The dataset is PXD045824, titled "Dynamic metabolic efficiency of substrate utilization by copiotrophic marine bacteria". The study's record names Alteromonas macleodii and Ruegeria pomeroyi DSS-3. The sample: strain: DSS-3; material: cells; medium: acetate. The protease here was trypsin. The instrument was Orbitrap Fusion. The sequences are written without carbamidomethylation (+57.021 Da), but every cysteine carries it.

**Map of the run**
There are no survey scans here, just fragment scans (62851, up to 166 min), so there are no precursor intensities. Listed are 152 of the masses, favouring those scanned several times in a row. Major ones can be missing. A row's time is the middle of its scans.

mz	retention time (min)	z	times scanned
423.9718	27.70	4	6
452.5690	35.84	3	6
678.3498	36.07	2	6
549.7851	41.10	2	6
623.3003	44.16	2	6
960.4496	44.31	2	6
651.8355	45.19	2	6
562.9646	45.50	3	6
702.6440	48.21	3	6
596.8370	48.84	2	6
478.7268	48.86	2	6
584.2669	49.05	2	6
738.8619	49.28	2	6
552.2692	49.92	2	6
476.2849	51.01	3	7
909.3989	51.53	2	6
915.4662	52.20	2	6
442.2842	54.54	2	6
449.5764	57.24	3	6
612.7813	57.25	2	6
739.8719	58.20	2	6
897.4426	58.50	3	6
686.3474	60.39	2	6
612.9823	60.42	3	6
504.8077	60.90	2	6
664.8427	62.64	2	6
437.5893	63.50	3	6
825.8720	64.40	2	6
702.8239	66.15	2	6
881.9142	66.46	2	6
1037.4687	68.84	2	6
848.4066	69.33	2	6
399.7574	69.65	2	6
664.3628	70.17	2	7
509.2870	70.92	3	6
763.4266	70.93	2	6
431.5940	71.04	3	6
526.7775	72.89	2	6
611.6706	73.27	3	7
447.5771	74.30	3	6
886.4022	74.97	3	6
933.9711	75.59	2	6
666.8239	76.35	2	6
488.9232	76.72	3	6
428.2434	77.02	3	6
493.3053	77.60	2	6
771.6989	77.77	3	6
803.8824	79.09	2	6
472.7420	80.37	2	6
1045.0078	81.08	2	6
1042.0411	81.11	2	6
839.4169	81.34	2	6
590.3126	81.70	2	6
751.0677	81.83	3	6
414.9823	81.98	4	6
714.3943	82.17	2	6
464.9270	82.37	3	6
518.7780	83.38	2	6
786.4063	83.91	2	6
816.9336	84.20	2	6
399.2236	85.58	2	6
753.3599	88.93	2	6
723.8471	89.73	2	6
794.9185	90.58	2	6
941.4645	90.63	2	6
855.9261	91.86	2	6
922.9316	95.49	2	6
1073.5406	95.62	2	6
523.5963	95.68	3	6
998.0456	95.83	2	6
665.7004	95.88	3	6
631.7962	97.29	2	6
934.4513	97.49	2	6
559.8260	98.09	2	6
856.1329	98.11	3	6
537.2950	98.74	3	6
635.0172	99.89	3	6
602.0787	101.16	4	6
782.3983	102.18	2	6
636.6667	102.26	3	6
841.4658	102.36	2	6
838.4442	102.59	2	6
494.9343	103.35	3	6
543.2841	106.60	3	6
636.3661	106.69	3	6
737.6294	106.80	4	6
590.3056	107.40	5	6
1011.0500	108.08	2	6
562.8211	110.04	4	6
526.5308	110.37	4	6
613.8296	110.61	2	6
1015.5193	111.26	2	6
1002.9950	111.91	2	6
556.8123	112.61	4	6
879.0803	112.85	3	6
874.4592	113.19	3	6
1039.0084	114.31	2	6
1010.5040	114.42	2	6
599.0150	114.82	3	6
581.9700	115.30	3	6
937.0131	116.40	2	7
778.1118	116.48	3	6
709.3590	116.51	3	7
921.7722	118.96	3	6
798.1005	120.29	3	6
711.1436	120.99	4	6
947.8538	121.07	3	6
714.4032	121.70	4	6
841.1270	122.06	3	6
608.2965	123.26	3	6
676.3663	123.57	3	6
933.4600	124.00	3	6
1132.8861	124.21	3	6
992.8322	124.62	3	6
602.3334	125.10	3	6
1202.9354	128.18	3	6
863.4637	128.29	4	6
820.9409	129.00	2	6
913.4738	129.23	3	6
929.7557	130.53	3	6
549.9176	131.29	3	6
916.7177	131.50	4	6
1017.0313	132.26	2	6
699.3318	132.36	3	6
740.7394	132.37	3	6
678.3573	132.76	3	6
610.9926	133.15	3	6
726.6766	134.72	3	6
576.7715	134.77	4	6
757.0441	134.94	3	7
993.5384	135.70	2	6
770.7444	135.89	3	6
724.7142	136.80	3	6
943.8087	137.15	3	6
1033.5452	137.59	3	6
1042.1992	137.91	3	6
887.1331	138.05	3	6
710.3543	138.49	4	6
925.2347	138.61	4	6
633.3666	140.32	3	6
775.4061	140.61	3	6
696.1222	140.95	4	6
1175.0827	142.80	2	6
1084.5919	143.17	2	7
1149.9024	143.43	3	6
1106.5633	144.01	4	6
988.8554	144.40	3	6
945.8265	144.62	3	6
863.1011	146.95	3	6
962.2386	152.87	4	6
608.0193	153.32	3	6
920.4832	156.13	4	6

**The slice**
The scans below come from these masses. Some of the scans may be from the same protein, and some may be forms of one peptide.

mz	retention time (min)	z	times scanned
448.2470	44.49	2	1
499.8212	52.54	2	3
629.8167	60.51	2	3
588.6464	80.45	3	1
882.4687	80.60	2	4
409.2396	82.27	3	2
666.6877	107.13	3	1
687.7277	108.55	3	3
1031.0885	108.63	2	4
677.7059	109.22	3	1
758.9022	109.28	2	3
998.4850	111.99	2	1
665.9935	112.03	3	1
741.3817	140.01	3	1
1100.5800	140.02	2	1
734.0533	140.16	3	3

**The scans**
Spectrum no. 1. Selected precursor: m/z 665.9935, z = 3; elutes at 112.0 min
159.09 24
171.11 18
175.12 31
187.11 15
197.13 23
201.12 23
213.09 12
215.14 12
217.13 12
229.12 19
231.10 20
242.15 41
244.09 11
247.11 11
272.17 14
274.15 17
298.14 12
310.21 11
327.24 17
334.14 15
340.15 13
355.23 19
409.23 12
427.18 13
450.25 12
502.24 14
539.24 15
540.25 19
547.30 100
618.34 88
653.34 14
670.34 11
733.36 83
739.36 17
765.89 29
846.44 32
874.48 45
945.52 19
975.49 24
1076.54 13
Candidates:
1. QAELDLSYTEIDAPFAGR (99%)
Source protein: Efflux transporter, RND family, MFP subunit (SPO1398, Q5LTL6)
Fragment matches:
- y1, 175.12
- LS internal, 201.12
- TE-H2O internal, 213.09
- LD internal, 229.12
- TE internal, 231.10
- y5++, 274.15
- y4, 450.25
- b5-H2O, 539.24
- y5, 547.30
- y6, 618.34
- b6, 670.34
- y7, 733.36
- b7-H2O, 739.36
- y8, 846.44
- y9, 975.49
- y10, 1076.54

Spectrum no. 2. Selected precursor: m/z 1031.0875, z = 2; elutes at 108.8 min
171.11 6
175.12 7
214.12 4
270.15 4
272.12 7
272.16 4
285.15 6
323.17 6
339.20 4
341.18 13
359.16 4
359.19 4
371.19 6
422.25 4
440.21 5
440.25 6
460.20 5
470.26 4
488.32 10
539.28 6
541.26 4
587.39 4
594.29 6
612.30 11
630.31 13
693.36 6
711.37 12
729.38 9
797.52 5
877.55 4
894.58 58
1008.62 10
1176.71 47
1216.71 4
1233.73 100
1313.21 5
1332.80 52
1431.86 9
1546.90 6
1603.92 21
Candidates:
1. VATSVGDVVGPANPPLVTLVR (99%)
Source protein: Efflux transporter, RND family, MFP subunit (SPO1398, Q5LTL6)
Fragment matches:
- b2, 171.11
- y1, 175.12
- VGD internal, 272.12
- b3, 272.16
- b4-H2O, 341.18
- SVGD internal, 359.16
- b4, 359.19
- VGDV internal, 371.19
- b5-H2O, 440.25
- y4, 488.32
- y5, 587.39
- b7-H2O, 612.30
- b7, 630.31
- b8-H2O, 711.37
- b8, 729.38
- y7, 797.52
- y8-NH3, 877.55
- y8, 894.58
- y9, 1008.62
- y11, 1176.71
- y12-NH3, 1216.71
- y12, 1233.73
- y13, 1332.80
- y14, 1431.86
- y15, 1546.90
- y16, 1603.92

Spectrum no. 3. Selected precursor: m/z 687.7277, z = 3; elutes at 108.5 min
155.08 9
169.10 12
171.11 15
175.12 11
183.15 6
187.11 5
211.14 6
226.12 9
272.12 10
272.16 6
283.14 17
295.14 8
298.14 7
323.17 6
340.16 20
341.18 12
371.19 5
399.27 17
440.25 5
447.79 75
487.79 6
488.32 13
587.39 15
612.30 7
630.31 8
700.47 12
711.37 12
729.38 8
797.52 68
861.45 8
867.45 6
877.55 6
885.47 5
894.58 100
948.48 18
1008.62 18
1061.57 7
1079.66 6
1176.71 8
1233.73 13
Same neutral mass as scan 2, at another charge and at about the same time. The peaks in common include that scan's y1, y4, y5, y7, y8, y9, y11 and y12.
Candidates:
1. VATSVGDVVGPANPPLVTLVR (99%)
Source protein: Efflux transporter, RND family, MFP subunit (SPO1398, Q5LTL6)
Fragment matches:
- GP internal, 155.08
- PA internal, 169.10
- b2, 171.11
- y1, 175.12
- PL-CO internal, 183.15
- SV internal, 187.11
- PL internal, 211.14
- GPA internal, 226.12
- VGD internal, 272.12
- b3, 272.16
- PAN internal, 283.14
- GPAN internal, 340.16
- b4-H2O, 341.18
- VGDV internal, 371.19
- y7++, 399.27
- b5-H2O, 440.25
- y8++, 447.79
- y4, 488.32
- y5, 587.39
- b7-H2O, 612.30
- b7, 630.31
- y6, 700.47
- b8-H2O, 711.37
- b8, 729.38
- y7, 797.52
- b10-H2O, 867.45
- y8-NH3, 877.55
- b10, 885.47
- y8, 894.58
- y9, 1008.62
- y10, 1079.66
- y11, 1176.71
- y12, 1233.73

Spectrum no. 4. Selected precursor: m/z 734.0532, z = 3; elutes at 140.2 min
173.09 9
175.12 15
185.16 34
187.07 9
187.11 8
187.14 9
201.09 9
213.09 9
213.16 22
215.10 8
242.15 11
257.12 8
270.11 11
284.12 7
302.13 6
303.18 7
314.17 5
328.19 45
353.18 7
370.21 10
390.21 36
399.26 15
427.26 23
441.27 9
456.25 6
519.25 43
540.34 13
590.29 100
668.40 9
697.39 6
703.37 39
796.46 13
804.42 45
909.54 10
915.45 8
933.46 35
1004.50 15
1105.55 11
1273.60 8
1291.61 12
Candidates:
1. LVDVLQQLGETAETLAESQR (99%)
Source protein: Efflux transporter, RND family, MFP subunit (SPO1398, Q5LTL6)
Fragment matches:
- TA internal, 173.09
- y1, 175.12
- a2, 185.16
- GE internal, 187.07
- VD-CO internal, 187.11
- AE internal, 201.09
- b2, 213.16
- VD internal, 215.10
- LQ internal, 242.15
- QQ internal, 257.12
- ETA-H2O internal, 284.12
- ETA internal, 302.13
- y2, 303.18
- VDV internal, 314.17
- b3, 328.19
- LQQ internal, 370.21
- y3, 390.21
- a4, 399.26
- b4, 427.26
- DVLQ internal, 456.25
- y4, 519.25
- b5, 540.34
- y5, 590.29
- b6, 668.40
- y6, 703.37
- b7, 796.46
- y7, 804.42
- b8, 909.54
- y8-H2O, 915.45
- y8, 933.46
- y9, 1004.50
- y10, 1105.55
- y12-H2O, 1273.60
- y12, 1291.61

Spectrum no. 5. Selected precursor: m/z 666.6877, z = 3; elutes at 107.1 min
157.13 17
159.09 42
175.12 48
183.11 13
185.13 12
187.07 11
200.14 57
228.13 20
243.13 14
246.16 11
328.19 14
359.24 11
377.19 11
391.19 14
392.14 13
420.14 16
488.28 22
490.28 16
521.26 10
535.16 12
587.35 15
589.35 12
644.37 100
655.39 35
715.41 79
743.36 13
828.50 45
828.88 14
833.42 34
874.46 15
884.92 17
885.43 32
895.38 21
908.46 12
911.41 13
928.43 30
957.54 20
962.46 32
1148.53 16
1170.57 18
Candidates:
1. ADLDKAEANLELAGVELAR (99%)
Source protein: Efflux transporter, RND family, MFP subunit (SPO1398, Q5LTL6)
Fragment matches:
- LA-CO internal, 157.13
- y1, 175.12
- LA internal, 185.13
- b2, 187.07
- KA internal, 200.14
- NL internal, 228.13
- LE internal, 243.13
- y2, 246.16
- y3, 359.24
- y4, 488.28
- b10++, 521.26
- y5, 587.35
- y6, 644.37
- y7, 715.41
- b7, 743.36
- y8, 828.50
- b9-NH3, 911.41
- b9, 928.43
- y9, 957.54
- b11, 1170.57

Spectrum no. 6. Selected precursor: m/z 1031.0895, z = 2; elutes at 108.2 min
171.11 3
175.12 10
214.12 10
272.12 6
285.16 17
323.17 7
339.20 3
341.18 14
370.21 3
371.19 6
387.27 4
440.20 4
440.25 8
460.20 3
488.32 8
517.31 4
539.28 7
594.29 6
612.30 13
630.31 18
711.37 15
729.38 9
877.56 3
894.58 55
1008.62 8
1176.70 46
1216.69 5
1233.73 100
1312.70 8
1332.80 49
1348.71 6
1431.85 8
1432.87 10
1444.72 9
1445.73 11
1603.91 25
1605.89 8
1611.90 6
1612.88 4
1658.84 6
Same neutral mass as scan 3, in a different charge state and at about the same time. Shared peaks include that scan's b7, b8, y1, y4, y8, y9, y11 and y12.
Candidates:
1. VATSVGDVVGPANPPLVTLVR (99%)
Source protein: Efflux transporter, RND family, MFP subunit (SPO1398, Q5LTL6)
Fragment matches:
- b2, 171.11
- y1, 175.12
- VGD internal, 272.12
- b4-H2O, 341.18
- VGDV internal, 371.19
- y3, 387.27
- b5-H2O, 440.25
- y4, 488.32
- b7-H2O, 612.30
- b7, 630.31
- b8-H2O, 711.37
- b8, 729.38
- y8-NH3, 877.56
- y8, 894.58
- y9, 1008.62
- y11, 1176.70
- y12-NH3, 1216.69
- y12, 1233.73
- y13, 1332.80
- y14, 1431.85
- y16, 1603.91

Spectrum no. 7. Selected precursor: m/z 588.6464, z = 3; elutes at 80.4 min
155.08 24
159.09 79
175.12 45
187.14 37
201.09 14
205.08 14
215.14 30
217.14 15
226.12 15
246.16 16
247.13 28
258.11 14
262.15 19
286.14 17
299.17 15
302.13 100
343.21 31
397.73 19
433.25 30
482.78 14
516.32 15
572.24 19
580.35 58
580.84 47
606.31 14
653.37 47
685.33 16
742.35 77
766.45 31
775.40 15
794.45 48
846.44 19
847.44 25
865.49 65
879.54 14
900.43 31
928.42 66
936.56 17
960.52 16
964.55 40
Candidates:
1. VRPGVAVDAVVAAEQPGE (90%)
Source protein: Efflux transporter, RND family, MFP subunit (SPO1398, Q5LTL6)
Fragment matches:
- y2, 205.08
- b5-H2O++, 246.16
- AVD internal, 286.14
- y3, 302.13
- b8++, 397.73
- b9++, 433.25
- b10++, 482.78
- b6, 580.35
- a8, 766.45
- b8, 794.45
- b9, 865.49
- a10, 936.56
- b10, 964.55

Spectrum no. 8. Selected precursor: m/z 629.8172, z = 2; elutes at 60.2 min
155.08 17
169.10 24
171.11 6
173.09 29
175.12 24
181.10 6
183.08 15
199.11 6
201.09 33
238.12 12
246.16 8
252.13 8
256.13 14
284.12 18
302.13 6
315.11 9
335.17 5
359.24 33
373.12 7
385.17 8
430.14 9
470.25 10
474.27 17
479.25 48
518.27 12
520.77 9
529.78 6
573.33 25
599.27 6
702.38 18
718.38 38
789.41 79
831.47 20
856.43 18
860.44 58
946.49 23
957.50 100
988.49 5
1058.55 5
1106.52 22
Candidates:
1. EATPASEVDIAR (99%)
Source protein: Efflux transporter, RND family, MFP subunit (SPO1398, Q5LTL6)
Fragment matches:
- PA internal, 169.10
- TP-CO internal, 171.11
- a2, 173.09
- y1, 175.12
- TP-H2O internal, 181.10
- b2-H2O, 183.08
- TP internal, 199.11
- b2, 201.09
- PAS-H2O internal, 238.12
- y2, 246.16
- PAS internal, 256.13
- b3-H2O, 284.12
- b3, 302.13
- y3, 359.24
- PASE internal, 385.17
- y9-H2O++, 470.25
- y4, 474.27
- y9++, 479.25
- y10-H2O++, 520.77
- y10++, 529.78
- y5, 573.33
- PASEVD internal, 599.27
- y6, 702.38
- y7, 789.41
- y8, 860.44
- y9, 957.50
- y10, 1058.55
Probable second peptide in the scan: GPCDLSLTNQR, charge 2, m/z 630.80; its peaks: b2 155.08, b3 315.11, b4 430.14, y4 518.27, y6 718.38, y7 831.47, y8 946.49, y9 1106.52

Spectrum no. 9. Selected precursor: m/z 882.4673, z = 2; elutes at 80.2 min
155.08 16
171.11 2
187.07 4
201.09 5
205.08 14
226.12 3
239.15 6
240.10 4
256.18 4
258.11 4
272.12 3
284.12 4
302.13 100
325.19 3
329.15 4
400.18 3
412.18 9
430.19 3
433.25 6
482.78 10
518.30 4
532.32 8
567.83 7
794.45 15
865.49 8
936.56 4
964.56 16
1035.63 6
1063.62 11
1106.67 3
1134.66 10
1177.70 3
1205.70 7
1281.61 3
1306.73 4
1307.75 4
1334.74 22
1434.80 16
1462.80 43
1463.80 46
The same neutral mass as scan 7, in a different charge state and at about the same time. The peaks in common include that scan's b8, b9, b9++, b10, b10++, y2 and y3.
Candidates:
1. VRPGVAVDAVVAAEQPGE (99%)
Source protein: Efflux transporter, RND family, MFP subunit (SPO1398, Q5LTL6)
Fragment matches:
- PG internal, 155.08
- VA internal, 171.11
- y2-H2O, 187.07
- AE internal, 201.09
- y2, 205.08
- QP internal, 226.12
- b2-NH3, 239.15
- EQ-H2O internal, 240.10
- b2, 256.18
- EQ internal, 258.11
- AAE internal, 272.12
- y3-H2O, 284.12
- y3, 302.13
- PGVA internal, 325.19
- AEQ internal, 329.15
- AAEQ internal, 400.18
- y4-H2O, 412.18
- y4, 430.19
- b9++, 433.25
- b10++, 482.78
- b11++, 532.32
- b12++, 567.83
- b8, 794.45
- b9, 865.49
- a10, 936.56
- b10, 964.56
- a11, 1035.63
- b11, 1063.62
- a12, 1106.67
- b12, 1134.66
- a13, 1177.70
- b13, 1205.70
- b14, 1334.74
- a15, 1434.80
- b15, 1462.80
- b15 13C, 1463.80

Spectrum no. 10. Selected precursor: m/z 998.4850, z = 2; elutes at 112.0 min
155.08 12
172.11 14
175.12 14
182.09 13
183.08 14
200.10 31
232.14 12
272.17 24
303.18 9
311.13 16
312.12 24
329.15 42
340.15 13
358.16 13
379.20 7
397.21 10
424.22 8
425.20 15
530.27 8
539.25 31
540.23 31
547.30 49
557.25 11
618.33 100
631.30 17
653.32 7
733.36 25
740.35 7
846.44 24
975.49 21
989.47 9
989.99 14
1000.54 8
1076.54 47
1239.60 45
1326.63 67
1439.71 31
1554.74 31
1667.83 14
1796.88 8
The same neutral mass as scan 1, in a different charge state and at about the same time. The peaks in common include scan 1's y1, y5, y6, y7, y8, y9 and y10.
Candidates:
1. QAELDLSYTEIDAPFAGR (99%)
Source protein: Efflux transporter, RND family, MFP subunit (SPO1398, Q5LTL6)
Fragment matches:
- a2, 172.11
- y1, 175.12
- b2-H2O, 182.09
- b2-NH3, 183.08
- b2, 200.10
- y2, 232.14
- y3, 303.18
- b3-H2O, 311.13
- b3-NH3, 312.12
- b3, 329.15
- ELD-H2O internal, 340.15
- ELD internal, 358.16
- IDAP internal, 397.21
- b4-H2O, 424.22
- b4-NH3, 425.20
- y5-NH3, 530.27
- b5-H2O, 539.25
- b5-NH3, 540.23
- y5, 547.30
- b5, 557.25
- y6, 618.33
- b6-NH3, 653.32
- y7, 733.36
- b7-NH3, 740.35
- y8, 846.44
- y9, 975.49
- parent-H2O++, 989.47
- y10, 1076.54
- y11, 1239.60
- y12, 1326.63
- y13, 1439.71
- y14, 1554.74
- y15, 1667.83
- y16, 1796.88

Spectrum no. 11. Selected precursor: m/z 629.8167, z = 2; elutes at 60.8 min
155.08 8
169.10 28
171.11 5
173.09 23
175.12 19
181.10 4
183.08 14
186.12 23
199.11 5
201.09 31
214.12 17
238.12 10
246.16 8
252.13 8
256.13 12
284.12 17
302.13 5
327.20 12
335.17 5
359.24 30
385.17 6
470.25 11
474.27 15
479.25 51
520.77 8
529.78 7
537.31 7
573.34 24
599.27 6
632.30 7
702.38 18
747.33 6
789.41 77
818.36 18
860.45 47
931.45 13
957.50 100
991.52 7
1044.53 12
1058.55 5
The same precursor as scan 8. Shared peaks include scan 8's y5, y6, y7, y8, y9, y9++, y10 and y10++.
Candidates:
1. EATPASEVDIAR (99%)
Source protein: Efflux transporter, RND family, MFP subunit (SPO1398, Q5LTL6)
Fragment matches:
- PA internal, 169.10
- TP-CO internal, 171.11
- a2, 173.09
- y1, 175.12
- TP-H2O internal, 181.10
- b2-H2O, 183.08
- TP internal, 199.11
- b2, 201.09
- PAS-H2O internal, 238.12
- y2, 246.16
- PAS internal, 256.13
- b3-H2O, 284.12
- b3, 302.13
- y3, 359.24
- PASE internal, 385.17
- y9-H2O++, 470.25
- y4, 474.27
- y9++, 479.25
- y10-H2O++, 520.77
- y10++, 529.78
- y5, 573.34
- PASEVD internal, 599.27
- y6, 702.38
- y7, 789.41
- y8, 860.45
- y9, 957.50
- y10, 1058.55

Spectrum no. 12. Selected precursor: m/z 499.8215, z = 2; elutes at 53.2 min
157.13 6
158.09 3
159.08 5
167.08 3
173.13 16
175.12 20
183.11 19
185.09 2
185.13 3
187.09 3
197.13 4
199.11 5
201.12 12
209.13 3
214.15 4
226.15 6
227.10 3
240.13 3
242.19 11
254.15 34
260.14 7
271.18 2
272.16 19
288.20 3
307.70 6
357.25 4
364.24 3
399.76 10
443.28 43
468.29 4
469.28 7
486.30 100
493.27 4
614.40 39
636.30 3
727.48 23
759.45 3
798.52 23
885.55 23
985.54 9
Candidates:
1. ISALKPTLR (99%)
Source protein: Efflux transporter, RND family, MFP subunit (SPO1398, Q5LTL6)
Fragment matches:
- AL-CO internal, 157.13
- y1-NH3, 158.09
- SA internal, 159.08
- a2, 173.13
- y1, 175.12
- b2-H2O, 183.11
- AL internal, 185.13
- PT internal, 199.11
- b2, 201.12
- KP internal, 226.15
- LK internal, 242.19
- b3-H2O, 254.15
- y2-NH3, 271.18
- b3, 272.16
- y2, 288.20
- y5++, 307.70
- y6++, 364.24
- y7++, 399.76
- y8++, 443.28
- y4-H2O, 468.29
- y4-NH3, 469.28
- y4, 486.30
- y5, 614.40
- y6, 727.48
- y7, 798.52
- y8, 885.55

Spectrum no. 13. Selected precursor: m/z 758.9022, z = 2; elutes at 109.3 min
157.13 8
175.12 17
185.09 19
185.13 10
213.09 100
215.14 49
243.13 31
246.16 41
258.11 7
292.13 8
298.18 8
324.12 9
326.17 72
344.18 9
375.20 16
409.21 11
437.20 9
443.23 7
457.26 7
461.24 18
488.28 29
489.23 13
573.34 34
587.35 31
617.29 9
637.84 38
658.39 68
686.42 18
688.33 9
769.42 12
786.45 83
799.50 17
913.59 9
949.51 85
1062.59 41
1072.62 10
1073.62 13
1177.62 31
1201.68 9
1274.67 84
Candidates:
1. IEPDLYQAVLEAR (99%)
Source protein: Efflux transporter, RND family, MFP subunit (SPO1398, Q5LTL6)
Fragment matches:
- y1, 175.12
- PD-CO internal, 185.09
- PD internal, 213.09
- a2, 215.14
- b2, 243.13
- y2, 246.16
- YQ internal, 292.13
- PDL internal, 326.17
- y3, 375.20
- b4-H2O, 437.20
- y4, 488.28
- y5, 587.35
- PDLYQ internal, 617.29
- y11++, 637.84
- y6, 658.39
- PDLYQA internal, 688.33
- y7-NH3, 769.42
- y7, 786.45
- y8, 949.51
- y9, 1062.59
- y10, 1177.62
- y11, 1274.67
Probable second peptide in the scan: IAEGACLLLPSLTR, charge 2, m/z 757.42; its peaks: b2 185.13, y5 573.34, y6 686.42, y7 799.50, y9 1072.62

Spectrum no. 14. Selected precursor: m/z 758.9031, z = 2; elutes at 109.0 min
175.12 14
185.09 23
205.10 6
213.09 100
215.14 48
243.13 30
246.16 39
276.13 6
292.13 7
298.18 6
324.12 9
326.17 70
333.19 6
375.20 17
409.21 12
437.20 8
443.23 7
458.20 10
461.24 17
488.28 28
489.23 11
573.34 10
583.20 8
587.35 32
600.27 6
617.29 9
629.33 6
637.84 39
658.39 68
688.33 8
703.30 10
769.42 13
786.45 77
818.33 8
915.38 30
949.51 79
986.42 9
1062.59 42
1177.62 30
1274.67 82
The same precursor as scan 13 and at about the same time. Recurring here: that scan's y5, y6, y7, y8, y9, y10, y11 and y11++.
Candidates:
1. IEPDLYQAVLEAR (99%)
Source protein: Efflux transporter, RND family, MFP subunit (SPO1398, Q5LTL6)
Fragment matches:
- y1, 175.12
- PD-CO internal, 185.09
- PD internal, 213.09
- a2, 215.14
- b2, 243.13
- y2, 246.16
- YQ internal, 292.13
- PDL internal, 326.17
- y3, 375.20
- b4-H2O, 437.20
- y4, 488.28
- y5, 587.35
- PDLYQ internal, 617.29
- y11-NH3++, 629.33
- y11++, 637.84
- y6, 658.39
- PDLYQA internal, 688.33
- y7-NH3, 769.42
- y7, 786.45
- y8, 949.51
- y9, 1062.59
- y10, 1177.62
- y11, 1274.67

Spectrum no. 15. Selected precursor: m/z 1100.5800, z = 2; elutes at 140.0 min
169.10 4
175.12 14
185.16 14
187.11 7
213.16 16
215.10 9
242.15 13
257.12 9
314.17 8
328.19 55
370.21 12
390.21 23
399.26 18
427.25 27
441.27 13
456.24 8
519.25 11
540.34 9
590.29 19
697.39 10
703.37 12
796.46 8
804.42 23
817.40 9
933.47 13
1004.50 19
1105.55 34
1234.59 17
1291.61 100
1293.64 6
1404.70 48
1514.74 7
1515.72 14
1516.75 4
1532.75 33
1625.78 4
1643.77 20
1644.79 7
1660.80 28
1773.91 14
Same neutral mass as scan 4, at another charge and at about the same time. The peaks in common include that scan's y4, y5, y6, y7, y8, y9, y10 and y12.
Candidates:
1. LVDVLQQLGETAETLAESQR (99%)
Source protein: Efflux transporter, RND family, MFP subunit (SPO1398, Q5LTL6)
Fragment matches:
- y1, 175.12
- a2, 185.16
- VD-CO internal, 187.11
- b2, 213.16
- VD internal, 215.10
- LQ internal, 242.15
- QQ internal, 257.12
- VDV internal, 314.17
- b3, 328.19
- LQQ internal, 370.21
- y3, 390.21
- a4, 399.26
- b4, 427.25
- DVLQ internal, 456.24
- y4, 519.25
- b5, 540.34
- y5, 590.29
- y6, 703.37
- b7, 796.46
- y7, 804.42
- y8, 933.47
- y9, 1004.50
- y10, 1105.55
- y11, 1234.59
- y12, 1291.61
- y13, 1404.70
- y14-H2O, 1514.74
- y14-NH3, 1515.72
- y14, 1532.75
- y15-NH3, 1643.77
- y15, 1660.80
- y16, 1773.91

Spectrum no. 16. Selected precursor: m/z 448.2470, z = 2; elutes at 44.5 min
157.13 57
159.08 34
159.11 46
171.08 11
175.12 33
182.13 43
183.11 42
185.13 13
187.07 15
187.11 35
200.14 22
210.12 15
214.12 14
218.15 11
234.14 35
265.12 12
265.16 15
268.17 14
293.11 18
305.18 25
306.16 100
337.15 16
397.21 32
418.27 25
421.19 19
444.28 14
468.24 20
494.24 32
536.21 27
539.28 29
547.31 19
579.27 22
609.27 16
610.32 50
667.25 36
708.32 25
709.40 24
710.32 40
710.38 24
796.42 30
Candidates:
1. VSVAAAYSK (99%)
Source protein: Efflux transporter, RND family, MFP subunit (SPO1398, Q5LTL6)
Fragment matches:
- a2, 159.11
- b2, 187.11
- AAA internal, 214.12
- y2, 234.14
- b3-H2O, 268.17
- y3, 397.21
- y4, 468.24
- y5, 539.28
- y6, 610.32
- y8, 796.42

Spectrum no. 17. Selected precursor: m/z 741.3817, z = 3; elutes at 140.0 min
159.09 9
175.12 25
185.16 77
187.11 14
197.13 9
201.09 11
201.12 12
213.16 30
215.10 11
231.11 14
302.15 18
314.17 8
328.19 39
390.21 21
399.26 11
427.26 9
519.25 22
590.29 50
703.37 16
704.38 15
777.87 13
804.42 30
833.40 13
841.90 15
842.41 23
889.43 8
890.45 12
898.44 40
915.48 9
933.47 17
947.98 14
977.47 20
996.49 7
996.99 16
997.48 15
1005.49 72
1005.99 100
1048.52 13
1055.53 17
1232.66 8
Compared with scan 15, this peptide measures about 21.98 Da heavier. The peaks in common include scan 15's b4, y1, y3, y4, y5, y6, y7 and y8.
Candidates:
1. LVDVLQQLGETAETLAESQR plus a sodium ion in place of a proton (+21.982 Da), site not determined (90%)
Source protein: Efflux transporter, RND family, MFP subunit (SPO1398, Q5LTL6)
Fragment matches:
- y1, 175.12
- a2, 185.16
- VD-CO internal, 187.11
- AE internal, 201.09
- b2, 213.16
- VD internal, 215.10
- VDV internal, 314.17
- b3, 328.19
- y3, 390.21
- a4, 399.26
- b4, 427.26
- y4, 519.25
- y5, 590.29
- y6, 703.37
- y14++, 777.87
- y7, 804.42
- y15++, 841.90
- y16-H2O++, 889.43
- y16++, 898.44
- y8, 933.47
- y17++, 947.98
- y18-H2O++, 996.49
- y18-NH3++, 996.99
- y18++, 1005.49
- y18++ 13C, 1005.99

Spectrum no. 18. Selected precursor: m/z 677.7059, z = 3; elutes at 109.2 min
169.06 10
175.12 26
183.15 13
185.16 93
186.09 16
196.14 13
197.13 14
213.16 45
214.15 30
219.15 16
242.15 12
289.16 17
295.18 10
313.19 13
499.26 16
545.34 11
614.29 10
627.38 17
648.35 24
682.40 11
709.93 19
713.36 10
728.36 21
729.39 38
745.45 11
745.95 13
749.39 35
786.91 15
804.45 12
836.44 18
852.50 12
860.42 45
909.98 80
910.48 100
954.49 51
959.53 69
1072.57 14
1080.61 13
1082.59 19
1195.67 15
Candidates:
1. LVFVDNRIDPLTGSVVMR (90%)
Source protein: Efflux transporter, RND family, MFP subunit (SPO1398, Q5LTL6)
Fragment matches:
- y1, 175.12
- a2, 185.16
- b2, 213.16
- DNRI internal, 499.26
- y6, 648.35
- y13++, 729.39
- y7, 749.39
- y14++, 786.91
- y15++, 836.44
- y16++, 909.98
- y16++ 13C, 910.48
- y9, 959.53
- b9, 1072.57
Probable second peptide in the scan: QIALIAPIKDLGLHTVAVR, charge 3, m/z 676.75; its peaks: b2 242.15, b3 313.19, y5 545.34, y6 682.40, y8 852.50, y10 1080.61

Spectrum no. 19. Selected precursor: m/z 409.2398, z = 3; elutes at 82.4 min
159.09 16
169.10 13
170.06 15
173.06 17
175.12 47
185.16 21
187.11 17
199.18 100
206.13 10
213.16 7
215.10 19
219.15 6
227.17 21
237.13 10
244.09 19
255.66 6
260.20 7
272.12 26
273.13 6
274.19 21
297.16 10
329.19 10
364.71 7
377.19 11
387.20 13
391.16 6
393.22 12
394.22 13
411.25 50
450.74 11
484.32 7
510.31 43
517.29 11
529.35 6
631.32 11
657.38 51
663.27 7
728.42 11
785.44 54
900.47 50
Candidates:
1. LIVDGAFVHVR (99%)
Source protein: Efflux transporter, RND family, MFP subunit (SPO1398, Q5LTL6)
Fragment matches:
- DG internal, 173.06
- y1, 175.12
- IV-CO internal, 185.16
- VD-CO internal, 187.11
- a2, 199.18
- y3++, 206.13
- IV internal, 213.16
- VD internal, 215.10
- b2, 227.17
- VH internal, 237.13
- DGA internal, 244.09
- y4++, 255.66
- VDG internal, 272.12
- y2, 274.19
- y5++, 329.19
- y6++, 364.71
- DGAF internal, 391.16
- y7++, 393.22
- y3-NH3, 394.22
- y3, 411.25
- y8++, 450.74
- y4, 510.31
- b10-H2O++, 517.29
- y5, 657.38
- y6, 728.42
- y7, 785.44
- y8, 900.47

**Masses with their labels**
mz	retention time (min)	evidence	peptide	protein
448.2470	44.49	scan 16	VSVAAAYSK	Efflux transporter, RND family, MFP subunit (Q5LTL6)
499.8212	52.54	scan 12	ISALKPTLR	Efflux transporter, RND family, MFP subunit (Q5LTL6)
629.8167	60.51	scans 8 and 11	EATPASEVDIAR	Efflux transporter, RND family, MFP subunit (Q5LTL6)
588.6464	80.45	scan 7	VRPGVAVDAVVAAEQPGE	Efflux transporter, RND family, MFP subunit (Q5LTL6)
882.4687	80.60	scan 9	VRPGVAVDAVVAAEQPGE	Efflux transporter, RND family, MFP subunit (Q5LTL6)
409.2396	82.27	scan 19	LIVDGAFVHVR	Efflux transporter, RND family, MFP subunit (Q5LTL6)
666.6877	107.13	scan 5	ADLDKAEANLELAGVELAR	Efflux transporter, RND family, MFP subunit (Q5LTL6)
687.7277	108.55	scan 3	VATSVGDVVGPANPPLVTLVR	Efflux transporter, RND family, MFP subunit (Q5LTL6)
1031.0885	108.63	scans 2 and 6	VATSVGDVVGPANPPLVTLVR	Efflux transporter, RND family, MFP subunit (Q5LTL6)
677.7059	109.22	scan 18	LVFVDNRIDPLTGSVVMR	Efflux transporter, RND family, MFP subunit (Q5LTL6)
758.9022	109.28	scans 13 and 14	IEPDLYQAVLEAR	Efflux transporter, RND family, MFP subunit (Q5LTL6)
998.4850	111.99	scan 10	QAELDLSYTEIDAPFAGR	Efflux transporter, RND family, MFP subunit (Q5LTL6)
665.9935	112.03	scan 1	QAELDLSYTEIDAPFAGR	Efflux transporter, RND family, MFP subunit (Q5LTL6)
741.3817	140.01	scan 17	LVDVLQQLGETAETLAESQR with a sodium ion in place of a proton (+21.982 Da); the site is not settled	Efflux transporter, RND family, MFP subunit (Q5LTL6)
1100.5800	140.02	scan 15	LVDVLQQLGETAETLAESQR	Efflux transporter, RND family, MFP subunit (Q5LTL6)
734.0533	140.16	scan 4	LVDVLQQLGETAETLAESQR	Efflux transporter, RND family, MFP subunit (Q5LTL6)

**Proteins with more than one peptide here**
- Scans 1, 2, 3, 4, 5, 6, 7, 8, 9, 10, 11, 12, 13, 14, 15, 16, 17, 18 and 19: 11 peptides of Efflux transporter, RND family, MFP subunit (SPO1398, Q5LTL6). These scans cover residues 75-83, 131-143, 145-163, 171-182, 201-218, 222-242, 257-276, 296-313, 322-341 and 402-419 of its 419 residues.